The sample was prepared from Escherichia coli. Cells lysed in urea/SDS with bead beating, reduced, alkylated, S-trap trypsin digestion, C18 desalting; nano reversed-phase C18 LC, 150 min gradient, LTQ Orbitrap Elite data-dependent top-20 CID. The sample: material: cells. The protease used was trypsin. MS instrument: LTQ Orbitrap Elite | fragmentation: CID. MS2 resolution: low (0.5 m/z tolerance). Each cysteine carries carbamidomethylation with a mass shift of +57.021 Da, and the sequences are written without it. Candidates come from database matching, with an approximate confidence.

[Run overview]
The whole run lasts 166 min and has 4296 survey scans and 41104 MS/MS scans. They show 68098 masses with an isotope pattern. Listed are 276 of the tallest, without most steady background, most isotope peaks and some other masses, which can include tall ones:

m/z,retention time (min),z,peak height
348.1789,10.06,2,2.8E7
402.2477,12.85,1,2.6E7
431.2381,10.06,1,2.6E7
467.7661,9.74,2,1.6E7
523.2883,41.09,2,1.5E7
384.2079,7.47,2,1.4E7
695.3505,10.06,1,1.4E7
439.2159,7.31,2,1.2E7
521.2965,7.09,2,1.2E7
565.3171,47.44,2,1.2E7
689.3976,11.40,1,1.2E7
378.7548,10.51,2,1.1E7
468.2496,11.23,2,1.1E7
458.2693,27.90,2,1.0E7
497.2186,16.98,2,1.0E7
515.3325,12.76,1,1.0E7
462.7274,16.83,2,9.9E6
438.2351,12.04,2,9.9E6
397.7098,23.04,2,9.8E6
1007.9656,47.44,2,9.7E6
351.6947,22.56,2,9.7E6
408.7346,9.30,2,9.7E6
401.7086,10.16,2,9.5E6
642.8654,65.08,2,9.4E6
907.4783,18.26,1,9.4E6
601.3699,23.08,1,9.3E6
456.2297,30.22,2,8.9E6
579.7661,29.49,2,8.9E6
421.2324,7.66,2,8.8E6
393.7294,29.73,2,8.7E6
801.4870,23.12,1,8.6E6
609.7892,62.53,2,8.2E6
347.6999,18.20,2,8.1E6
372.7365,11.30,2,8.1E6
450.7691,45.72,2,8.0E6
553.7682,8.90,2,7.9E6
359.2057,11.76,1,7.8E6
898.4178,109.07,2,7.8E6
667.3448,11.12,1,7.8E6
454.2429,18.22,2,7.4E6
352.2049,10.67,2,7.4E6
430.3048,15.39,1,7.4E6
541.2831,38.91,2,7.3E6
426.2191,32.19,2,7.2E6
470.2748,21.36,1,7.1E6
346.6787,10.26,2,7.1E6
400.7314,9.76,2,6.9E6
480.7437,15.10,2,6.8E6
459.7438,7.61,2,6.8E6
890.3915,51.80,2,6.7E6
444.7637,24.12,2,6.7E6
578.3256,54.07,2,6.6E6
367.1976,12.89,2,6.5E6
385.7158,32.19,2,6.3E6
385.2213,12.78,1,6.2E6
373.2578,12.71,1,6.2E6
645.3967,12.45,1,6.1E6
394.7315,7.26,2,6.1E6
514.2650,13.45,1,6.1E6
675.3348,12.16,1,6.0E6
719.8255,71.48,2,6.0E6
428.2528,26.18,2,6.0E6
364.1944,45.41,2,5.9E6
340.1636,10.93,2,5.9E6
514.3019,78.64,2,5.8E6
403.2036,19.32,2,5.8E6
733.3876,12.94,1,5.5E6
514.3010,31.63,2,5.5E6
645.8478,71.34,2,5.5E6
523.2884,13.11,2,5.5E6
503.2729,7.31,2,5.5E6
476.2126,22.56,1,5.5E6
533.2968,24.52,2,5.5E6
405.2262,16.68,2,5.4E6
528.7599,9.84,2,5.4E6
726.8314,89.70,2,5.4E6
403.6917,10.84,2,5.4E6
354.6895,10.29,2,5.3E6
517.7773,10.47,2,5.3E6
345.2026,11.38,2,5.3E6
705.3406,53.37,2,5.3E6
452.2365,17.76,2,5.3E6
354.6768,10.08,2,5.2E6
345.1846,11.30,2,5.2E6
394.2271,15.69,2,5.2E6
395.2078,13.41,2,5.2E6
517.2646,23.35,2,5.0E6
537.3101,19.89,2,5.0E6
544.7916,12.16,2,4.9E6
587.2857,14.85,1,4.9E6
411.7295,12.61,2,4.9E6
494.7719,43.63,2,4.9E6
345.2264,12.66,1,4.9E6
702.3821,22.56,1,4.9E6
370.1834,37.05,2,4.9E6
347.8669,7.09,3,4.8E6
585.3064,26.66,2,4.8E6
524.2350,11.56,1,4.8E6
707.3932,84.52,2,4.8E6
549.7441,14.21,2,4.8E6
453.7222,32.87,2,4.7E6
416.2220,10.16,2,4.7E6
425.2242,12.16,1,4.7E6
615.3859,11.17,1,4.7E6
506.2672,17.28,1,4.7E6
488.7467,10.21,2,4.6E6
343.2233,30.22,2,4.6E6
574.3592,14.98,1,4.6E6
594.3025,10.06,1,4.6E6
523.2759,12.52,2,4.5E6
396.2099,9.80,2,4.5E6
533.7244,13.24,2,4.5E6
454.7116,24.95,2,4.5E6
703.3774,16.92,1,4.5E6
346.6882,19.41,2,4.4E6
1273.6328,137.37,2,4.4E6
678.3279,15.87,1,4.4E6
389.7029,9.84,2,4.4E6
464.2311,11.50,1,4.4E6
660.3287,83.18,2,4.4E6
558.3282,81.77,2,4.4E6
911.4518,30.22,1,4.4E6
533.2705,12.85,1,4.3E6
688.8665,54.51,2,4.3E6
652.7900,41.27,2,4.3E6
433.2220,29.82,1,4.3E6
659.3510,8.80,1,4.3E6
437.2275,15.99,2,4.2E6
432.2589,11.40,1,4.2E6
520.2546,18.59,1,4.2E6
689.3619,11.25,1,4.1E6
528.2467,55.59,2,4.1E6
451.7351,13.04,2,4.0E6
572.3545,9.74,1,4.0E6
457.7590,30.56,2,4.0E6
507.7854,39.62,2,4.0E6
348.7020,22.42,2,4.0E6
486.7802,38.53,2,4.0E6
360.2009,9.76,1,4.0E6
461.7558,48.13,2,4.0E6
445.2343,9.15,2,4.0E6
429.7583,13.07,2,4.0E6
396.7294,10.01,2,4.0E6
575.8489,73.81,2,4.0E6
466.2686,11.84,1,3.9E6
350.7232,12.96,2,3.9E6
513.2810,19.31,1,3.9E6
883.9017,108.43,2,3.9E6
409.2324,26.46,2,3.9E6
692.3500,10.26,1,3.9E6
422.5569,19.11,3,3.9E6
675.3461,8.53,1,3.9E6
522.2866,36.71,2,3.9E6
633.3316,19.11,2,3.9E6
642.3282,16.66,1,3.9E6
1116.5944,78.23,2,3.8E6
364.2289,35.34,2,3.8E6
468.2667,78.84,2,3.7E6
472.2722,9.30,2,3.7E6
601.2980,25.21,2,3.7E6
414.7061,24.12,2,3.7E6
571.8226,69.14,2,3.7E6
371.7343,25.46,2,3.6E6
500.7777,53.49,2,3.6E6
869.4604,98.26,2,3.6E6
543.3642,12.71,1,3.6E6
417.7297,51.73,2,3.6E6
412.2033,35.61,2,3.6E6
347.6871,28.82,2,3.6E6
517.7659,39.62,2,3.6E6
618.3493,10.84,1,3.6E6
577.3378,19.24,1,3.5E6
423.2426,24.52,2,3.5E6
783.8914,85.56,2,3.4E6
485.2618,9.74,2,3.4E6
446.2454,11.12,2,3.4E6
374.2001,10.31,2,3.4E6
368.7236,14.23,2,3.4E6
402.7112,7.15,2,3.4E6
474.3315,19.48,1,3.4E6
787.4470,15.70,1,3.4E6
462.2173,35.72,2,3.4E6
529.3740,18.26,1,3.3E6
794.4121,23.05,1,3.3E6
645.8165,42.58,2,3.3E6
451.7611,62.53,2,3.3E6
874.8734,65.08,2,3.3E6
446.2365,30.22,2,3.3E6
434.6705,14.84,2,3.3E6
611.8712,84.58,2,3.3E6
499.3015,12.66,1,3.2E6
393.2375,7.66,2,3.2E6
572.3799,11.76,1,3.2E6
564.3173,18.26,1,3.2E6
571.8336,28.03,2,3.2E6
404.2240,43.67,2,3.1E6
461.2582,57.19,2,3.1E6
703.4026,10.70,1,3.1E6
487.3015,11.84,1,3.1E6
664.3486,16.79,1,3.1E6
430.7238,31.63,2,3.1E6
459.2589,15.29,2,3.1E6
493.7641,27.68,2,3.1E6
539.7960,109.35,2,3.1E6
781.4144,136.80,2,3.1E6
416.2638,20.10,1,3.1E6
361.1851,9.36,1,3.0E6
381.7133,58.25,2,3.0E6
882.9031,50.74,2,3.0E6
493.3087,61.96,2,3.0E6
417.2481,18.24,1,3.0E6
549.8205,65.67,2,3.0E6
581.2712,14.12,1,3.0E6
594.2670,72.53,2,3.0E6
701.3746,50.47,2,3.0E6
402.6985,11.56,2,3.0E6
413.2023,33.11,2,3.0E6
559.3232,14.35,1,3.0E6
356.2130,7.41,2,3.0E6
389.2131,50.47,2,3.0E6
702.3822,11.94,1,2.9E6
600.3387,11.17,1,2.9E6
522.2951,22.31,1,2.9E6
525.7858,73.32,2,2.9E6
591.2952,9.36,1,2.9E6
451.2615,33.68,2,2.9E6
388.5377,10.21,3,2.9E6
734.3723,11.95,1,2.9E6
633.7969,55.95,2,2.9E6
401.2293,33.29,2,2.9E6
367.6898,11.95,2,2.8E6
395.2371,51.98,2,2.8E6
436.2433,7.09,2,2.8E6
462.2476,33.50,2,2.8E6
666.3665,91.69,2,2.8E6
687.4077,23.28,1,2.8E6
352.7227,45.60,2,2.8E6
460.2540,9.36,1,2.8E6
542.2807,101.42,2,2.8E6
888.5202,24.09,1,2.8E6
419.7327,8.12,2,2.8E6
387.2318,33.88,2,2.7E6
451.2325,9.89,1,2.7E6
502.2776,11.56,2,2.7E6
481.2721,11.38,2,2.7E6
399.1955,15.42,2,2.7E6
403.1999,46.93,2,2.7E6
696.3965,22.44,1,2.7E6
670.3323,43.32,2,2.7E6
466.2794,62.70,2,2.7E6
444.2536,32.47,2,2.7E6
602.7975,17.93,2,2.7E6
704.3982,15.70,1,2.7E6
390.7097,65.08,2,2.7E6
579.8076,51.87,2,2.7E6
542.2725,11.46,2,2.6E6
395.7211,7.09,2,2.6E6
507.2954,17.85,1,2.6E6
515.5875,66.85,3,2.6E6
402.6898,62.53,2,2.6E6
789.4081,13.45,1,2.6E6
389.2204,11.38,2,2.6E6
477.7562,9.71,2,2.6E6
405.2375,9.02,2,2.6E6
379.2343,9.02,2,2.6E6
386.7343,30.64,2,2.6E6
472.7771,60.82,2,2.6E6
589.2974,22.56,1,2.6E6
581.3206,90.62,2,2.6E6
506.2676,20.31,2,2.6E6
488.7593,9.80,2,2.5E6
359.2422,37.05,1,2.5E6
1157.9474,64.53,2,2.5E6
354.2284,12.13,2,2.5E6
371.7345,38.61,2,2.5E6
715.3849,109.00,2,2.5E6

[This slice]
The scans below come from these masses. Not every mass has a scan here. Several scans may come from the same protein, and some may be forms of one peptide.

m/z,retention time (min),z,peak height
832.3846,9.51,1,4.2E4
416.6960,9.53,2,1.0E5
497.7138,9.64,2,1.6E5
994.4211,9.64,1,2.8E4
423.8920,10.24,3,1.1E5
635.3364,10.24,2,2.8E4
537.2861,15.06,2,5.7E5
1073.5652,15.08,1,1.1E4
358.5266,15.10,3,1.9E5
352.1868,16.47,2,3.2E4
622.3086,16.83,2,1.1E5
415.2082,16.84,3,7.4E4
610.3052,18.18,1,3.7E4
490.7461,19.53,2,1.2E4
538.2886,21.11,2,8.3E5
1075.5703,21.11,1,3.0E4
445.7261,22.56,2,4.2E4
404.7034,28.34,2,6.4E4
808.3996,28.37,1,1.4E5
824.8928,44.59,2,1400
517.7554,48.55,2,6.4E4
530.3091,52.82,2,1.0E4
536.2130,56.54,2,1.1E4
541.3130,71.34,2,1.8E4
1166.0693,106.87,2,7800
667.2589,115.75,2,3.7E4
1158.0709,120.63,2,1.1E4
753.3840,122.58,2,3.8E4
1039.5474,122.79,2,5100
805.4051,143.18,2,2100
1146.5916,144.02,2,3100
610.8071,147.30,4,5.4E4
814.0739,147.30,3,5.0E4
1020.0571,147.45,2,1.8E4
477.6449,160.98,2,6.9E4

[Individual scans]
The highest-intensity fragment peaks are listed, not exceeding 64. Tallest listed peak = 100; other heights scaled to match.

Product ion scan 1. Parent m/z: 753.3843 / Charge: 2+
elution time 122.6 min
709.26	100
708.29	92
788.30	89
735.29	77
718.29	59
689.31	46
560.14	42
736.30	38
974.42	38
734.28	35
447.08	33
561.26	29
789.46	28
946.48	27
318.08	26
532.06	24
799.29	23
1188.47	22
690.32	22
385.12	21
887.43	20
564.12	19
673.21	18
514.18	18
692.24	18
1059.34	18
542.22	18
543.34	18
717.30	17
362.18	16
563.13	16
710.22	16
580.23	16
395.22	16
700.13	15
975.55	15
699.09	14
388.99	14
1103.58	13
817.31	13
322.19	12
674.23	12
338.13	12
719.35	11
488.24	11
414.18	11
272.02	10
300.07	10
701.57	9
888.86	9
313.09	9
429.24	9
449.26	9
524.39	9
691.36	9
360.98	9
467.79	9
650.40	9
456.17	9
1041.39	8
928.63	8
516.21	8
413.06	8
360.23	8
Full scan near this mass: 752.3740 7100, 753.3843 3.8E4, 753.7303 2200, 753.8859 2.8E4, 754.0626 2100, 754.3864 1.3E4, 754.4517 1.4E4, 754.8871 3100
Fragment annotation:
y3 +NGK	318.08
y4 +E	447.08
y5 +L	560.14
y6 +E	689.31
y7 +V	788.30
y8 +V	887.43
y9 +S	974.42
y10 +E	1103.58
b5	532.06
b7 +SV	718.29
b8 +V	817.31
b9 +E	946.48
b11 +LE	1188.47
y3-H2O	300.07
y5-H2O	542.22
b3-H2O	272.02
b4-H2O	385.12
b5-H2O	514.18
b8-H2O	799.29
b10-H2O	1041.39
y6 isotope	690.32
b7 isotope	719.35
y7 isotope	789.46
y9 isotope	975.55
Top candidate: GMTLESVVELENGK
Probability correct: 99%
Close rivals: n/a
Source protein: Spermidine/putrescine import ATP-binding protein PotA (potA, P69876)

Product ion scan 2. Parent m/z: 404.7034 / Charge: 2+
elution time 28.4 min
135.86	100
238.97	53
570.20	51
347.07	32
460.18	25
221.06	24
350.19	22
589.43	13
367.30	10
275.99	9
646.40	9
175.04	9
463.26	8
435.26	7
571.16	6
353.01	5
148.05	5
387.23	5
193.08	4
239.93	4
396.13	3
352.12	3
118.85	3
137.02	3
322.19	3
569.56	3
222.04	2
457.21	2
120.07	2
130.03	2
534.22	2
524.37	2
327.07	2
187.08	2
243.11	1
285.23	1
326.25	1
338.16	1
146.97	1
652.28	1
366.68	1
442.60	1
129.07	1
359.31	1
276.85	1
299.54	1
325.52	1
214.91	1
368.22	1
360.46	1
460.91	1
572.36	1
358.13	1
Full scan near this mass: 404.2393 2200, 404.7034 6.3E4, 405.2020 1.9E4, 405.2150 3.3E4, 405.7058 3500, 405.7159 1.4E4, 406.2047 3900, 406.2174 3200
Fragment annotation:
y2 +YG	238.97
y3 +I	352.12
y6 2+ +RAN	347.07
b4	457.21
b5 +I	570.20
b6 2+ +Y	367.30
y2-H2O	221.06
Imm-Y	135.86
b5 isotope	571.16
Top candidate: DRANIYG
Probability correct: 85%
Close rivals: n/a
Source protein: Integration host factor subunit beta (ihfB, P0A6Y3)

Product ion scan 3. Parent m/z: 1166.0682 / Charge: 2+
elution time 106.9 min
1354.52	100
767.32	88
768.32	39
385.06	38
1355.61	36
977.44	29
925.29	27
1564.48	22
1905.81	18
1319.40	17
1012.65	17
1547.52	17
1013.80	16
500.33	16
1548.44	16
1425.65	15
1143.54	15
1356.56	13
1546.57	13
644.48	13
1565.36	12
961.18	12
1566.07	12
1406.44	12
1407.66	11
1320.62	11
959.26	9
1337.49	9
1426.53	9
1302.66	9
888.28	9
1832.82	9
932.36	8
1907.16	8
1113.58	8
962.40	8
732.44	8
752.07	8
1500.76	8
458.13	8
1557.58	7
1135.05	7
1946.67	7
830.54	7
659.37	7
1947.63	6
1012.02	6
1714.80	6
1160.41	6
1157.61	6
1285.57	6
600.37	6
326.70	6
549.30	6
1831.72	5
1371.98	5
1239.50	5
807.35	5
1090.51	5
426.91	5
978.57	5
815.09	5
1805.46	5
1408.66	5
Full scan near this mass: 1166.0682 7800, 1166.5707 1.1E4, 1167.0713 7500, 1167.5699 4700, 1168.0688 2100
Fragment annotation:
y3 +IPR	385.06
y4 +D	500.33
y7 +PAV	767.32
y9 +GT	925.29
y10 +S	1012.65
y11 +M	1143.54
y13 +PN	1354.52
y14 +A	1425.65
y18	1905.81
b6	644.48
b9 +DM[Oxidation]A	977.44
b12 +PNM	1319.40
b13 +S	1406.44
b15 +GT	1564.48
b18 +PAV	1831.72
b19 +D	1946.67
y12-H2O	1239.50
y13-NH3	1337.49
b8-H2O	888.28
b9-H2O	959.26
b12-NH3	1302.66
b15-H2O	1546.57
b15-NH3	1547.52
b17-H2O	1714.80
a11	1160.41
y7 isotope	768.32
b9 isotope	978.57
y13 isotope	1355.61
y14 isotope	1426.53
b15-NH3 isotope	1548.44
b15 isotope	1565.36
b19 isotope	1947.63
Top candidate: VQVVMSDM[Oxidation]APNMSGTPAVDIPR
Probability correct: 55%
Close rivals: VQVVM[Oxidation]SDMAPNMSGTPAVDIPR (40%)
Localization is not certain.
Source protein: Ribosomal RNA large subunit methyltransferase E (rlmE, P0C0R8)

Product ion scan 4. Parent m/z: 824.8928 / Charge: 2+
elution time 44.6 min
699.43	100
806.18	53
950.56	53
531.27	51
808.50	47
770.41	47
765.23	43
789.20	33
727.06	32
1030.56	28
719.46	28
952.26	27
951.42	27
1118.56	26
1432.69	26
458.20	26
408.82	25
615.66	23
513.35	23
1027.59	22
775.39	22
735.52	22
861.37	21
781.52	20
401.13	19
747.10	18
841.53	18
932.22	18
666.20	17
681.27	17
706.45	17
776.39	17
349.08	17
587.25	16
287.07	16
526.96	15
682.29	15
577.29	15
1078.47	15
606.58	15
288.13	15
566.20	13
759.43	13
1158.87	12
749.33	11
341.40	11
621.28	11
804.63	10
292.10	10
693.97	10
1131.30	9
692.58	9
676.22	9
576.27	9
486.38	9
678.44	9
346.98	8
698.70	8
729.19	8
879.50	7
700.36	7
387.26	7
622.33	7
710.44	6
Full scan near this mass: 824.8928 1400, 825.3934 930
Fragment annotation:
y5	531.27
y7 +PA	699.43
y8 +A	770.41
y9 +A	841.53
y12 2+ +M[Oxidation]GQ	587.25
y16 2+	781.52
b8	808.50
b9 +A	879.50
b10 +A	950.56
b12 +PA	1118.56
y5-H2O	513.35
b5-H2O	458.20
b9-H2O	861.37
b11-NH3	1030.56
y7 isotope	700.36
b10 isotope	951.42
Top candidate: SVMASM[Oxidation]GQAAPAPSEAK
Probability correct: 95%
Close rivals: n/a
Source protein: Ethanolamine ammonia-lyase small subunit (eutC, P19636)

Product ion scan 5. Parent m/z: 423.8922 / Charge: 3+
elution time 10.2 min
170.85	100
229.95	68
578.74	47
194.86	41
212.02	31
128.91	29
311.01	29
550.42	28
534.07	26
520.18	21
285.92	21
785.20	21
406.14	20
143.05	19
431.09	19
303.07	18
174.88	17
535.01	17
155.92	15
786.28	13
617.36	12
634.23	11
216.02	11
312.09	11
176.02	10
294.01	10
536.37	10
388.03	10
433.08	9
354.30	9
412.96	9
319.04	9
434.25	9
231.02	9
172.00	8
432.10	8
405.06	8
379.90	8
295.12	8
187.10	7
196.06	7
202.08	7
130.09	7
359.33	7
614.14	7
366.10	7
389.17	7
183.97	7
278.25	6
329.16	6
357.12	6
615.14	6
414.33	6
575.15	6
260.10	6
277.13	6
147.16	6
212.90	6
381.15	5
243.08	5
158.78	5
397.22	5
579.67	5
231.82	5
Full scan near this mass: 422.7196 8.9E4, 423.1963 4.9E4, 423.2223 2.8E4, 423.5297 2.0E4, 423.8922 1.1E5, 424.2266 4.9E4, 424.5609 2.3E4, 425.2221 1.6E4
Fragment annotation:
y1 +R	174.88
y2 +Q	303.07
y3 +Q	431.09
y3 2+	216.02
y7	785.20
y10 2+ +DAK	550.42
y11 2+ +G	578.74
b2 +LG	170.85
b3 +D	285.92
b4 +A	357.12
b5 2+ +K	243.08
y3-H2O	412.96
a2	143.05
y7 isotope	786.28
Top candidate: LGDAKPAGEQQR
Probability correct: 99%
Close rivals: n/a
Source protein: ATP-dependent RNA helicase RhlE (rhlE, P25888)

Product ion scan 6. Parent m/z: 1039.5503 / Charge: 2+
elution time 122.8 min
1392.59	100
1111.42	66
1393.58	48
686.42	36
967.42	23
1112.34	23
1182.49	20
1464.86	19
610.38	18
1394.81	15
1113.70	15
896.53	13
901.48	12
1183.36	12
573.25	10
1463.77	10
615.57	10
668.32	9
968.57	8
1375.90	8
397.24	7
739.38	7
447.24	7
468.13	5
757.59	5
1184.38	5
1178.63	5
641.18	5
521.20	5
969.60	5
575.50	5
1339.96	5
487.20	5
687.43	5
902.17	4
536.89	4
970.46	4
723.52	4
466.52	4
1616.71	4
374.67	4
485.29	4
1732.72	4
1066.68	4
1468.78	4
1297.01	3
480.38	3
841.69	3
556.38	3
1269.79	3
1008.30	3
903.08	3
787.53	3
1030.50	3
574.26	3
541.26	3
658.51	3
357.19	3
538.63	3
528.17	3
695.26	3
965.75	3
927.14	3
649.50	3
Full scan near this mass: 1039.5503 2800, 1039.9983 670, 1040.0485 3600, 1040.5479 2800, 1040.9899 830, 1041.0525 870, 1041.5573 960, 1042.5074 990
Fragment annotation:
y4	447.24
y5 +Y	610.38
y7 +YQ	901.48
y9 +PI	1111.42
y9 2+	556.38
y10 +A	1182.49
y12 +PI	1392.59
y13 +A	1463.77
b4	487.20
b5 +Q	615.57
b6 +A	686.42
b8 +PI	896.53
b9 +A	967.42
b13	1468.78
b15 +YT	1732.72
y12-NH3	1375.90
b6-H2O	668.32
a6	658.51
p-H2O 2+	1030.50
b6 isotope	687.43
b9 isotope	968.57
y9 isotope	1112.34
y10 isotope	1183.36
y12 isotope	1393.58
Top candidate: ILMEQAPIAPIYQYTNGR
Probability correct: 99%
Close rivals: n/a
Source protein: Periplasmic murein peptide-binding protein MppA (mppA, P77348)

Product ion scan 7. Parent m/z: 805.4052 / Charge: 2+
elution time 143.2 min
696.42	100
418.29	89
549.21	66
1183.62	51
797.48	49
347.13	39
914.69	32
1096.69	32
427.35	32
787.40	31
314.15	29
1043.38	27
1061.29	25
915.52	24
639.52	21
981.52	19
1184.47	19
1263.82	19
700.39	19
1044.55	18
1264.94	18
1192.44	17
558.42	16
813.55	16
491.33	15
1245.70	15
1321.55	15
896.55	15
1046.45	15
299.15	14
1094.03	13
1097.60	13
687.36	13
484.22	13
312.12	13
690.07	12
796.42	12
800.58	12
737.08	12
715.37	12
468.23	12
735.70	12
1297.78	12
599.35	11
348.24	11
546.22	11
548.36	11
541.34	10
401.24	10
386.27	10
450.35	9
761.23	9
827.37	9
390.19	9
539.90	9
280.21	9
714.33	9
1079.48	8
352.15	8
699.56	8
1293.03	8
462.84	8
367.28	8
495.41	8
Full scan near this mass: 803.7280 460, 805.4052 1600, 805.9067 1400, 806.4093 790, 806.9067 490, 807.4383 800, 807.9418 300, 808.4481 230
Fragment annotation:
y3 +GDR	347.13
y4 +A	418.29
y5 +M	549.21
y6 +F	696.42
y7 +T	797.48
y9 +AL	981.52
y9 2+	491.33
y10 +D	1096.69
y11 +S	1183.62
b3 +DVV	314.15
b4 +I	427.35
b7 +SDA	700.39
b8 +L	813.55
b9 +T	914.69
b12 +FMA	1263.82
y4-NH3	401.24
b9-H2O	896.55
b12-H2O	1245.70
p-H2O 2+	796.42
b9 isotope	915.52
y10 isotope	1097.60
y11 isotope	1184.47
b12 isotope	1264.94
Top candidate: DVVISDALTFMAGDR
Probability correct: 99%
Close rivals: n/a
Source protein: Peptide chain release factor 3 (prfC, P0A7I6)

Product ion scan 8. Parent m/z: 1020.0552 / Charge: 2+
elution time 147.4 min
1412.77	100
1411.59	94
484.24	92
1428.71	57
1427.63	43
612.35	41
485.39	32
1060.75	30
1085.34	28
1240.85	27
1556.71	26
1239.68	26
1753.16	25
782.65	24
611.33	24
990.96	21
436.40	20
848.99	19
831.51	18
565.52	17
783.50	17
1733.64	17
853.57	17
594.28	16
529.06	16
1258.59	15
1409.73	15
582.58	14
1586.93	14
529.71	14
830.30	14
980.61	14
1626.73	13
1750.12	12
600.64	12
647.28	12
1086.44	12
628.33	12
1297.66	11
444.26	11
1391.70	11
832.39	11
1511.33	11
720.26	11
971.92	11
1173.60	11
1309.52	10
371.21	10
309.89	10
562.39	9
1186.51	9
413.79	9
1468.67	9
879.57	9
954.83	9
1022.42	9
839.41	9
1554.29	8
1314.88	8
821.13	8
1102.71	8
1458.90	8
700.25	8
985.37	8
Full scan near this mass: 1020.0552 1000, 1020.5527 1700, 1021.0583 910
Fragment annotation:
y4	484.24
y5 +Q	612.35
y7 +GL	782.65
y8 +A	853.57
b10	1085.34
b11 +T	1186.51
b14 +AGL	1427.63
y5-H2O	594.28
b12-H2O	1239.68
b13-NH3	1297.66
b14-H2O	1409.73
y4 isotope	485.39
b10 isotope	1086.44
Top candidate: [Gln->pyro-Glu]-QQTIGALQDFTAGLQPVLR
Probability correct: 90%
Close rivals: n/a
Source protein: DNA mismatch repair protein MutS (mutS, P23909)

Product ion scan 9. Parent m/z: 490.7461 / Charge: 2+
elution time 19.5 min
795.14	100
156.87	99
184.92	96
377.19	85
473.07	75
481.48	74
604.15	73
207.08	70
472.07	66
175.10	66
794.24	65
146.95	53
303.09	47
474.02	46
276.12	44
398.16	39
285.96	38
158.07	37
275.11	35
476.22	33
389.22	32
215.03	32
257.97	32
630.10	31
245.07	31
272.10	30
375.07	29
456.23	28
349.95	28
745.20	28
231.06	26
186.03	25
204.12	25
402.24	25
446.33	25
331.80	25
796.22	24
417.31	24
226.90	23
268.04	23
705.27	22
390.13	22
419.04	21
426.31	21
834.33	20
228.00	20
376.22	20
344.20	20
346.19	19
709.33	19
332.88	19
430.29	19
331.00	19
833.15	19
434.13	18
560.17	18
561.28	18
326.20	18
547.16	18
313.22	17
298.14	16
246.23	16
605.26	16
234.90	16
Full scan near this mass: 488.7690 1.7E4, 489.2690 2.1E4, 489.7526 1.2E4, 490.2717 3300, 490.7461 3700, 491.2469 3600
Fragment annotation:
y1 +K	146.95
y2 +G	204.12
y4 +AN	389.22
y5 +S	476.22
y6 +A	547.16
y7 +G	604.15
y7 2+	303.09
y8 +T	705.27
b3 +GAF	276.12
b4 +T	377.19
b5 +G	434.13
b10	834.33
p-H2O 2+	481.48
y7 isotope	605.26
Top candidate: GAFTGASANGK
Probability correct: 99%
Close rivals: n/a
Source protein: Putative uric acid sigma-54-dependent transcriptional regulator UacR (uacR, Q46802)

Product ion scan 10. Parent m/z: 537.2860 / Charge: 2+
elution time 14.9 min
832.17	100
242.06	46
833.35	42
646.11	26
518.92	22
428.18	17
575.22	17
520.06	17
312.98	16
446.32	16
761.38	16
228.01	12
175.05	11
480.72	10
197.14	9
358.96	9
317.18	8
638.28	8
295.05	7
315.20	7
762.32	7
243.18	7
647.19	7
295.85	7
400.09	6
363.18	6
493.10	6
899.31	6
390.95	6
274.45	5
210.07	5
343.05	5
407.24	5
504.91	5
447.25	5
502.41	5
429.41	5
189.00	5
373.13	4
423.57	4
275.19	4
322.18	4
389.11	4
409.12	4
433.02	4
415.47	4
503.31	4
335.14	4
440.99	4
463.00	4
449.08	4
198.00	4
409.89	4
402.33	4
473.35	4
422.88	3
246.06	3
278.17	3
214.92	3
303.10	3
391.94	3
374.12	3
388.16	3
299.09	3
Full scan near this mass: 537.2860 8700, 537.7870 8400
Fragment annotation:
y1 +R	175.05
y2 +A	246.06
y3 +A	317.18
y4 +E	446.32
y5 +E	575.22
y6 +A	646.11
y7 +D	761.38
y8 +A	832.17
y9 2+ +K	480.72
b2 +IK	242.06
b3 +A	312.98
b4 +D	428.18
b9	899.31
y2-H2O	228.01
y3-H2O	299.09
y4 isotope	447.25
y6 isotope	647.19
y7 isotope	762.32
y8 isotope	833.35
Top candidate: IKADAEEAAR
Probability correct: 99%
Close rivals: n/a
Source protein: Glycine--tRNA ligase beta subunit (glyS, P00961)

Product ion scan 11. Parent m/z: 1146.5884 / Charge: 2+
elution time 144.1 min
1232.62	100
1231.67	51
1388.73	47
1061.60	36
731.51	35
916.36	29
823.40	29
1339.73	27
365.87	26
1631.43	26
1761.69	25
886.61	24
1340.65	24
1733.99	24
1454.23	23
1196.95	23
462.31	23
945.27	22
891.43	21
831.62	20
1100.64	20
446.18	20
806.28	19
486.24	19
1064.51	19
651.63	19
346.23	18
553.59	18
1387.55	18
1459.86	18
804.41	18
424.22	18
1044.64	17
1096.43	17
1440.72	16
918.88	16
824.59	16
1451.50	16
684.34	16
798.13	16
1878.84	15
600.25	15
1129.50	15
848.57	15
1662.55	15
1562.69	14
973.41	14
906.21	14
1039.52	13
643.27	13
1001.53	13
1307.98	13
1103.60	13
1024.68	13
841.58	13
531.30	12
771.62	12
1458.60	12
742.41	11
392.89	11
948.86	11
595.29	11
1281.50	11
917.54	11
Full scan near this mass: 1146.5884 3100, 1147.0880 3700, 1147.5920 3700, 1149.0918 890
Fragment annotation:
y5	531.30
y7 +TV	731.51
y12	1231.67
y14 +GV	1387.55
y15 +A	1458.60
y21 2+	1039.52
b3 +DVM	346.23
b11	1061.60
b17	1662.55
b18 +V	1761.69
y15-H2O	1440.72
a5	462.31
a8	806.28
Top candidate: DVMGSWSAAGVADQSVTVLTGIK
Probability correct: 90%
Close rivals: n/a
Source protein: Periplasmic beta-glucosidase (bglX, P33363)

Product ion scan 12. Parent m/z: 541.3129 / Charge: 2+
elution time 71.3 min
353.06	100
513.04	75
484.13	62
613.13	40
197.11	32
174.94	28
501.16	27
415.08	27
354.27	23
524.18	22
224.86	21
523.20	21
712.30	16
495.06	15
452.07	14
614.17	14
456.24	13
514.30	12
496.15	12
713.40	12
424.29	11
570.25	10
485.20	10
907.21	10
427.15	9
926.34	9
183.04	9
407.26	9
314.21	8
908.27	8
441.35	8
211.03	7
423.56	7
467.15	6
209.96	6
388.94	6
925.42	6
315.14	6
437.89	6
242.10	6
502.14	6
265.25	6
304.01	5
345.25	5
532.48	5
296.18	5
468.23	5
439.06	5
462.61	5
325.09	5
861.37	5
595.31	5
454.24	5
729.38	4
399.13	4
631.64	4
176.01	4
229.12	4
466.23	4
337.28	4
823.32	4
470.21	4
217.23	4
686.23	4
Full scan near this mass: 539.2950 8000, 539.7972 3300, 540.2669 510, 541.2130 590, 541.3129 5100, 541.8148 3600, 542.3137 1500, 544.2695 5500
Fragment annotation:
y1 +R	174.94
y4 +GLR	501.16
y6 +VE	729.38
b2 +[Gln->pyro-Glu]-QI	224.86
b3 +Q	353.06
b4 +V	452.07
b8	907.21
y3-NH3	427.15
y4-NH3	484.13
y6-NH3	712.30
a2	197.11
a3	325.09
y4-NH3 isotope	485.20
y4 isotope	502.14
Top candidate: [Gln->pyro-Glu]-QIQVEGLRR
Probability correct: 98%
Close rivals: n/a
Source protein: RNA polymerase sigma factor RpoS (rpoS, P13445)

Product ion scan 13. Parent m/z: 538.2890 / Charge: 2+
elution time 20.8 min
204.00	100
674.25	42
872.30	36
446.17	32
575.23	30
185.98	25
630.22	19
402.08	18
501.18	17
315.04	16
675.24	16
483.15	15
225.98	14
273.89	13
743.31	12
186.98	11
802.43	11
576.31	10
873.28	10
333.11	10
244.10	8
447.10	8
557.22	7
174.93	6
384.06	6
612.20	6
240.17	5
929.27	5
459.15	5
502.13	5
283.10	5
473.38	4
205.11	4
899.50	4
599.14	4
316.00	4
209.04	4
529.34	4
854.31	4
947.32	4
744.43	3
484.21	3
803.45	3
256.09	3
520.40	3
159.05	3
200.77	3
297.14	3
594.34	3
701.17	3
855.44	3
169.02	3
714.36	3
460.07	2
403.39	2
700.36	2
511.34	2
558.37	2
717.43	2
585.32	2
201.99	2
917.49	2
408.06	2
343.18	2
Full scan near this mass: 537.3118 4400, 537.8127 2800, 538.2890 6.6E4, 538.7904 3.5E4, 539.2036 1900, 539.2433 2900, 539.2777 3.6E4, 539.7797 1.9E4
Fragment annotation:
y2 +GK	204.00
y3 +E	333.11
y4 +L	446.17
y5 +E	575.23
y6 +V	674.25
y7 +K	802.43
y8 +D	917.49
y8 2+	459.15
b2 +TG	159.05
b3 +D	273.89
b4 +K	402.08
b5 +V	501.18
b6 +E	630.22
b7 +L	743.31
b8 +E	872.30
y2-H2O	185.98
y3-H2O	315.04
y5-H2O	557.22
y8-H2O	899.50
b3-H2O	256.09
b4-H2O	384.06
b5-H2O	483.15
b6-H2O	612.20
b8-H2O	854.31
y4 isotope	447.10
b5 isotope	502.13
y5-H2O isotope	558.37
y5 isotope	576.31
y6 isotope	675.24
b7 isotope	744.43
y7 isotope	803.45
b8 isotope	873.28
Top candidate: TGDKVELEGK
Probability correct: 99%
Close rivals: n/a
Source protein: Integration host factor subunit beta (ihfB, P0A6Y3)

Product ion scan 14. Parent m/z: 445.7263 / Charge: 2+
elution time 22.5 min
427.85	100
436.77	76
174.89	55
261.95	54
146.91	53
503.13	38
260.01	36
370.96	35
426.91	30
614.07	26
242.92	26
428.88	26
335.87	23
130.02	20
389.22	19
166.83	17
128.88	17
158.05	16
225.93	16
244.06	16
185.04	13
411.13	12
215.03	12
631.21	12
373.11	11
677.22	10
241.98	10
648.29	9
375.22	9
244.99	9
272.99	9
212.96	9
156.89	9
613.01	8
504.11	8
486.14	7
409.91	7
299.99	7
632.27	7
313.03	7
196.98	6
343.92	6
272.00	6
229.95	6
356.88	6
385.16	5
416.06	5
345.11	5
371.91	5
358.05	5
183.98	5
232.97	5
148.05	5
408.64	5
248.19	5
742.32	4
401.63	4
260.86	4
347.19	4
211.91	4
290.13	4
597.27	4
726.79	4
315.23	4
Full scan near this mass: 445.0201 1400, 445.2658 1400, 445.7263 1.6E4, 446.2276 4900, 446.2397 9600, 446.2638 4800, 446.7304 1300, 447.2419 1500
Fragment annotation:
y1 +K	146.91
y3 +EL	389.22
y4 +N	503.13
y1-H2O	128.88
y1-NH3	130.02
y4-NH3	486.14
b2-NH3	242.92
b3-NH3	370.96
b2-H2O or y2-H2O	241.98
b2 or y2	260.01
b5-NH3 or y5-NH3	614.07
y5 or b5	631.21
p-H2O 2+	436.77
b3-NH3 isotope	371.91
y4 isotope	504.11
Top candidate: QMQNELK
Probability correct: 98%
Close rivals: n/a
Source protein: Spermidine/putrescine import ATP-binding protein PotA (potA, P69876)

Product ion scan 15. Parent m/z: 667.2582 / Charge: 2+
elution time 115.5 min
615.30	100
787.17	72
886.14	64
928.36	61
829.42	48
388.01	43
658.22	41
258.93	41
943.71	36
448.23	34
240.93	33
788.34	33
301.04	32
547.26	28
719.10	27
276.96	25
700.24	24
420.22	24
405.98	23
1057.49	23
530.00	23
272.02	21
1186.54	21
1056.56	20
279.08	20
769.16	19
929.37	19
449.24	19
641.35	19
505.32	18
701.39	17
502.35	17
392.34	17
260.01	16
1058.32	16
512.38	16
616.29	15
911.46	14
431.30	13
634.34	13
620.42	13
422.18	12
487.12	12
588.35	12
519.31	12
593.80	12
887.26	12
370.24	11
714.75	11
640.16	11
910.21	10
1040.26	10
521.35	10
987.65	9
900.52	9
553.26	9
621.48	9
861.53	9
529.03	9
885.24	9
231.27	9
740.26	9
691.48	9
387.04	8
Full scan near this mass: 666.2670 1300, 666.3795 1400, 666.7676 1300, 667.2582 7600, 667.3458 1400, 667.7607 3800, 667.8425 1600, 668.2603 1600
Fragment annotation: -
Top candidate: no peptide assigned

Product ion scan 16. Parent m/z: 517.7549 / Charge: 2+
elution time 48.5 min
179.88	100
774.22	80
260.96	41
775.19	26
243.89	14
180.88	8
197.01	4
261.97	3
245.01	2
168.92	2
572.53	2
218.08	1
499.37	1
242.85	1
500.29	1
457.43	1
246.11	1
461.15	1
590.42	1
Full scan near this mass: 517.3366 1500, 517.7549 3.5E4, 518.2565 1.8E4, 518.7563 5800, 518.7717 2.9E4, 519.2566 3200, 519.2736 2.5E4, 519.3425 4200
Fragment annotation:
y3 +QWK	461.15
y6 +PSE	774.22
b2 +LM[Oxidation]	260.96
b2-NH3	243.89
y6 isotope	775.19
Top candidate: LM[Oxidation]PSEQWK
Probability correct: 90%
Close rivals: n/a
Source protein: Xanthine-guanine phosphoribosyltransferase (gpt, P0A9M6)

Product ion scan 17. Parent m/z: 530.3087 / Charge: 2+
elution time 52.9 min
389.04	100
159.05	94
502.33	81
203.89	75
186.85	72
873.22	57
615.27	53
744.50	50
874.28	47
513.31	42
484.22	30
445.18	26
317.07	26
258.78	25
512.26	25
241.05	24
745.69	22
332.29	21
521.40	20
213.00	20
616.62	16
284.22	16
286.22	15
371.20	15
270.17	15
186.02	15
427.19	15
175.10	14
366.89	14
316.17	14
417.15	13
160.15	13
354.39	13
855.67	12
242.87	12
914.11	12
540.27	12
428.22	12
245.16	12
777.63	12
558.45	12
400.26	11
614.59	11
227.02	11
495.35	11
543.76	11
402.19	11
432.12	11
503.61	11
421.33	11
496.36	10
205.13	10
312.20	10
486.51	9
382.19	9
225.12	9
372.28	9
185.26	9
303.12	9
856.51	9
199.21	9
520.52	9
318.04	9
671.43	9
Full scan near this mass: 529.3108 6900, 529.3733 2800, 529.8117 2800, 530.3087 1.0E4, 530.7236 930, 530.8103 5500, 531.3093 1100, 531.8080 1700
Fragment annotation: -
Top candidate: none found

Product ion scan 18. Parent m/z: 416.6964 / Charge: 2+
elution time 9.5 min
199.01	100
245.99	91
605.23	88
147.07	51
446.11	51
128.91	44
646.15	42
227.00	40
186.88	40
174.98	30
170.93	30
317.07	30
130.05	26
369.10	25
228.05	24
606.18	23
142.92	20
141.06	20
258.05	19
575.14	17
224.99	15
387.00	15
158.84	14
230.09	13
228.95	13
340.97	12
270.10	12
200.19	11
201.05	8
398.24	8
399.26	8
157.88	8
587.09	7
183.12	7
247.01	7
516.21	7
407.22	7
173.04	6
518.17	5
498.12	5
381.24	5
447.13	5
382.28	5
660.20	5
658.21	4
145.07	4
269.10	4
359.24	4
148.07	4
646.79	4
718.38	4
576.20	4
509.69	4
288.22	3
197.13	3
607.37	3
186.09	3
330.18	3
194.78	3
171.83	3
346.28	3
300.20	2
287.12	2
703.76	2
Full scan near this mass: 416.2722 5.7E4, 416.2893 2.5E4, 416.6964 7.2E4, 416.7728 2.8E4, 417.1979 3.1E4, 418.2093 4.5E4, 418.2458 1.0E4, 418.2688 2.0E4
Compared with scan 10, the neutral mass is about 241.18 Da lighter. Recurring here: that scan's y1, y2, y3, y4, y5 and y6. Shifted by that mass: scan 10's b4 to 186.88 (b2 here), b9 to 658.21 (b7 here).
Fragment annotation:
y1 +R	174.98
y2 +A	245.99
y3 +A	317.07
y4 +E	446.11
y5 +E	575.14
y6 +A	646.15
b2 +AD	186.88
b3 +A	258.05
b4 +E	387.00
b5 +E	516.21
b6 +A	587.09
b7 +A	658.21
b4-H2O	369.10
b5-H2O	498.12
a2	158.84
a3	230.09
y4 isotope	447.13
y5 isotope	576.20
Top candidate: ADAEEAAR
Probability correct: 99%
Close rivals: n/a
Source protein: Glycine--tRNA ligase beta subunit (glyS, P00961)

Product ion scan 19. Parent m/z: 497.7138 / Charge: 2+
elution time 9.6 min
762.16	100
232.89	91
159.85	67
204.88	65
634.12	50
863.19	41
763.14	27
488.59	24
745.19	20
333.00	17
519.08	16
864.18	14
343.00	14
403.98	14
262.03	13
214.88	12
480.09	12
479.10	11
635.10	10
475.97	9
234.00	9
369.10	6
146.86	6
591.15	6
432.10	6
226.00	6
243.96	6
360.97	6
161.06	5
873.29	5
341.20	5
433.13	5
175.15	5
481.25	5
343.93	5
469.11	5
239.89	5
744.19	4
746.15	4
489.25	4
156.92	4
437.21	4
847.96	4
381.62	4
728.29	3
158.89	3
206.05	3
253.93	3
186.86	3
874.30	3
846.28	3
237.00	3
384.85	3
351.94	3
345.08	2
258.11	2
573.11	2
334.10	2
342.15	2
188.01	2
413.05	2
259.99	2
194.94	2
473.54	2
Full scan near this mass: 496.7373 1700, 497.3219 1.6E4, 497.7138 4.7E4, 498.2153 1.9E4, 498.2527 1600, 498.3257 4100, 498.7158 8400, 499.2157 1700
Fragment annotation:
y1 +K	146.86
y2 +D	262.03
y4 +AA	403.98
y5 +D	519.08
y5 2+	259.99
y6 +D	634.12
y7 +Q	762.16
y8 +T	863.19
b2 +MT	232.89
b3 +Q	360.97
b4 +D	475.97
b5 +D	591.15
y2-H2O	243.96
y7-H2O	744.19
y7-NH3	745.19
y8-NH3	846.28
b2-H2O	214.88
b3-H2O	343.00
b5-H2O	573.11
a2	204.88
y3 or a3	333.00
p-H2O 2+	488.59
y6 isotope	635.10
y7-NH3 isotope	746.15
y7 isotope	763.14
y8 isotope	864.18
Top candidate: MTQDDAADK
Probability correct: 99%
Close rivals: n/a
Source protein: Dipeptide and tripeptide permease A (dtpA, Q8X651)

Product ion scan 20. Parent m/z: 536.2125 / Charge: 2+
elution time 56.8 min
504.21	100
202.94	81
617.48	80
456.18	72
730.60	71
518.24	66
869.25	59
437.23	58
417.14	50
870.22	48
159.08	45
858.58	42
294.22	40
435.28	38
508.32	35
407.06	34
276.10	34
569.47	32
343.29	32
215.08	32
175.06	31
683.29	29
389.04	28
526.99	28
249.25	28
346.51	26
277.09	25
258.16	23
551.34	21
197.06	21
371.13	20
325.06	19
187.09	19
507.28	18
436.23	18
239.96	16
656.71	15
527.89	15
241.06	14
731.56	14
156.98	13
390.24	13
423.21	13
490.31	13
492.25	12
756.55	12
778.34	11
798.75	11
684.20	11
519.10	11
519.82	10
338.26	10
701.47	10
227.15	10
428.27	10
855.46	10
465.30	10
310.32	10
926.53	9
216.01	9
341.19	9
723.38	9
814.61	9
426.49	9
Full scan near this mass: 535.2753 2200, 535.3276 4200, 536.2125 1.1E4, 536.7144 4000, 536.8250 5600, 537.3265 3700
Fragment annotation:
y2 +EK	276.10
y3 +M	407.06
y5 +M[Oxidation]E	683.29
y6 +W	869.25
y6 2+	435.28
b2 +SD	202.94
b3 +W	389.04
b3-H2O	371.13
a2	175.06
p-H2O 2+	526.99
Imm-W	159.08
y5 isotope	684.20
Top candidate: SDWM[Oxidation]EMEK
Probability correct: 65%
Close rivals: SDWMEM[Oxidation]EK (35%)
Localization is not certain.
Source protein: Peptide chain release factor 3 (prfC, P0A7I6)

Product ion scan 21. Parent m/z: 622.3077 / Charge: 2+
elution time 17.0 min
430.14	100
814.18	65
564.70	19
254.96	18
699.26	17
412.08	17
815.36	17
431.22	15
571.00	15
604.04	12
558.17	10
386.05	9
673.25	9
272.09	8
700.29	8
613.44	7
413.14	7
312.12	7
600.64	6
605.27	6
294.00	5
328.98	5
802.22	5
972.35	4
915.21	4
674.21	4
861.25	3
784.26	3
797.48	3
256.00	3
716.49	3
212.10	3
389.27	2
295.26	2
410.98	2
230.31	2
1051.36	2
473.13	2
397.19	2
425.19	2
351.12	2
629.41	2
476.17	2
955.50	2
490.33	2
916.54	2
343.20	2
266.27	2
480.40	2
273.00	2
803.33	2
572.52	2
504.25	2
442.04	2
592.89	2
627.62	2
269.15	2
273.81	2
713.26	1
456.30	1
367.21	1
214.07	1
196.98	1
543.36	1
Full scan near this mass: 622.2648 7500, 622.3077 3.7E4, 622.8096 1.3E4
Fragment annotation:
y2 +PR	272.09
y4 +GT	430.14
y6 +QD	673.25
y7 +E	802.22
y8 +I	915.21
y10 2+ +GR	564.70
b3 +DGR	328.98
b6 +IEQ	699.26
b7 +D	814.18
b9 +GT	972.35
y2-NH3	254.96
y4-H2O	412.08
y7-H2O	784.26
b3-NH3	312.12
b4-NH3	425.19
b10-H2O	1051.36
y4 isotope	431.22
y6 isotope	674.21
b6 isotope	700.29
y7 isotope	803.33
b7 isotope	815.36
Top candidate: DGRIEQDGTPR
Probability correct: 99%
Close rivals: n/a
Source protein: Spermidine/putrescine import ATP-binding protein PotA (potA, P69876)

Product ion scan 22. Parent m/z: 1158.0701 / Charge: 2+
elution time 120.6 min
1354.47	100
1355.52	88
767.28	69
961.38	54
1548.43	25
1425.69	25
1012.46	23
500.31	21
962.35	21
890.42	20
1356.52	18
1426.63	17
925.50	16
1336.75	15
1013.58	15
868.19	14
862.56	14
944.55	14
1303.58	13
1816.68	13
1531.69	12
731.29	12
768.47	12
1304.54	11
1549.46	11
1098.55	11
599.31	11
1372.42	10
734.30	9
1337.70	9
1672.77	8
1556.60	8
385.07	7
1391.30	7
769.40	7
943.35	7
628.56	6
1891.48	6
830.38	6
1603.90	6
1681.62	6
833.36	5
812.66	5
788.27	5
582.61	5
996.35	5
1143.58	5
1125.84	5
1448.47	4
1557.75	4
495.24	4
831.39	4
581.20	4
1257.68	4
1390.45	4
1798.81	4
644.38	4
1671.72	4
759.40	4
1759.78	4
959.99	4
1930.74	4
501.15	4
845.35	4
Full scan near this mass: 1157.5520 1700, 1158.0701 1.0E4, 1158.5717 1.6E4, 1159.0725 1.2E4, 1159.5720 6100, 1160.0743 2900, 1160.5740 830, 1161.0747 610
Fragment annotation:
y3 +IPR	385.07
y4 +D	500.31
y5 +V	599.31
y7 +PA	767.28
y8 +T	868.19
y9 +G	925.50
y10 +S	1012.46
y11 +M	1143.58
y12 +N	1257.68
y13 +P	1354.47
y14 +A	1425.69
y15 +M	1556.60
y16 +D	1671.72
b6	644.38
b7 +D	759.40
b8 +M	890.42
b9 +A	961.38
b12 +PNM	1303.58
b13 +S	1390.45
b15 +GT	1548.43
b19	1930.74
y5-H2O	581.20
y13-H2O	1336.75
b9-H2O	943.35
b9-NH3	944.55
b13-H2O	1372.42
b15-NH3	1531.69
b18-NH3	1798.81
a7	731.29
y4 isotope	501.15
y7 isotope	768.47
b9 isotope	962.35
y10 isotope	1013.58
b12 isotope	1304.54
y13-H2O isotope	1337.70
y13 isotope	1355.52
y14 isotope	1426.63
b15 isotope	1549.46
y15 isotope	1557.75
Top candidate: VQVVMSDMAPNMSGTPAVDIPR
Probability correct: 99%
Close rivals: n/a
Source protein: Ribosomal RNA large subunit methyltransferase E (rlmE, P0C0R8)

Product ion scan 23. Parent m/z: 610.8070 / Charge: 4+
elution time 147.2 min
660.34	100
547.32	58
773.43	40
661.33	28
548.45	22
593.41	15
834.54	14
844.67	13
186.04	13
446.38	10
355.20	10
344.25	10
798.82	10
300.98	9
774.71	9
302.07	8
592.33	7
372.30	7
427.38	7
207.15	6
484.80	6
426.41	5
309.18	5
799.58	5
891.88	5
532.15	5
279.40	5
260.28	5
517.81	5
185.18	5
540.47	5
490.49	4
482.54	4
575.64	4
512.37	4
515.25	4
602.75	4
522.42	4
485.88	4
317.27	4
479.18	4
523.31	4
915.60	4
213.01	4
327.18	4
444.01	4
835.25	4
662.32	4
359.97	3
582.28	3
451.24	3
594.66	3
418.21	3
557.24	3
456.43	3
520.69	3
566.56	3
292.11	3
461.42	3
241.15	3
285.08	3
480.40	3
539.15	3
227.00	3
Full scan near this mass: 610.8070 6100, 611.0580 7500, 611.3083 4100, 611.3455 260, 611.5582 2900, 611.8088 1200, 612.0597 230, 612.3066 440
Fragment annotation:
y2 +LK	260.28
y14 2+	834.54
b6	773.43
Top candidate: [Acetyl]-M[Oxidation]RLAENEGANFWFNVLTELK
Probability correct: 98%
Close rivals: n/a
Source protein: Mutator family transposase (Z6017, Q8XAL9)

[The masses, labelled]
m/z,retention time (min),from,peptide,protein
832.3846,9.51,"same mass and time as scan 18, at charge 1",ADAEEAAR,glyS
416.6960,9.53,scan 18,ADAEEAAR,glyS
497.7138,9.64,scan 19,MTQDDAADK,dtpA
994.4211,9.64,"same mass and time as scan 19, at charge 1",MTQDDAADK,dtpA
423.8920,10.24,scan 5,LGDAKPAGEQQR,rhlE
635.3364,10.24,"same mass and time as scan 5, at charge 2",LGDAKPAGEQQR,rhlE
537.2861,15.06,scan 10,IKADAEEAAR,glyS
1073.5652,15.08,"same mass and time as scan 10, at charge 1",IKADAEEAAR,glyS
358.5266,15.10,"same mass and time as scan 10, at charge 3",IKADAEEAAR,glyS
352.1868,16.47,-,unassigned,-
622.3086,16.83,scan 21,DGRIEQDGTPR,potA
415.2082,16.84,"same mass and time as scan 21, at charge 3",DGRIEQDGTPR,potA
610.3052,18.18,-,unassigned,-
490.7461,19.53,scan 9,GAFTGASANGK,uacR
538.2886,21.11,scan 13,TGDKVELEGK,ihfB
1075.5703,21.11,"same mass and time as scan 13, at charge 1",TGDKVELEGK,ihfB
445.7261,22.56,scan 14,QMQNELK,potA
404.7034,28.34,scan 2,DRANIYG,ihfB
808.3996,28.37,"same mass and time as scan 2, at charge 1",DRANIYG,ihfB
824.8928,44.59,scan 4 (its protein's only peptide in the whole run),SVMASM[Oxidation]GQAAPAPSEAK,eutC (rests on one peptide)
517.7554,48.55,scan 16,LM[Oxidation]PSEQWK,gpt
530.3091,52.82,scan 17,unassigned,-
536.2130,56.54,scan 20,SDWM[Oxidation]EMEK (site uncertain),prfC
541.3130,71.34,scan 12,[Gln->pyro-Glu]-QIQVEGLRR,rpoS
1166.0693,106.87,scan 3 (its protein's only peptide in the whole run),VQVVMSDM[Oxidation]APNMSGTPAVDIPR (site uncertain),rlmE (rests on one peptide)
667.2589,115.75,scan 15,unassigned,-
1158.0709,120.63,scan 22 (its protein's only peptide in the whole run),VQVVMSDMAPNMSGTPAVDIPR,rlmE (rests on one peptide)
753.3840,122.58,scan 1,GMTLESVVELENGK,potA
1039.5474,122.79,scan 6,ILMEQAPIAPIYQYTNGR,mppA
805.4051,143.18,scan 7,DVVISDALTFMAGDR,prfC
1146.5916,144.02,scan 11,DVMGSWSAAGVADQSVTVLTGIK,bglX
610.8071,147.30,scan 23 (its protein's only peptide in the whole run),[Acetyl]-M[Oxidation]RLAENEGANFWFNVLTELK,Mutator family transposase (Q8XAL9) (rests on one peptide)
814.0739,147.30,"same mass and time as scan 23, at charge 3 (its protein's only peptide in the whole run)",[Acetyl]-M[Oxidation]RLAENEGANFWFNVLTELK,Mutator family transposase (Q8XAL9) (rests on one peptide)
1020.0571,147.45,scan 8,[Gln->pyro-Glu]-QQTIGALQDFTAGLQPVLR,mutS
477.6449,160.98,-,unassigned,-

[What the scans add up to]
- Scans 1, 14 and 21: 3 peptides of Spermidine/putrescine import ATP-binding protein PotA (potA, P69876). These scans cover residues 185-191, 223-233 and 324-337 of its 378 residues.
- Scans 2 and 13: 2 peptides of Integration host factor subunit beta (ihfB, P0A6Y3). These scans cover residues 66-75 and 88-94 of its 94 residues.
- Scans 7 and 20: 2 peptides of Peptide chain release factor 3 (prfC, P0A7I6). These scans cover residues 57-64 and 339-353 of its 529 residues.
- Scans 10 and 18: 2 peptides of Glycine--tRNA ligase beta subunit (glyS, P00961). These scans cover residues 226-235 of its 689 residues.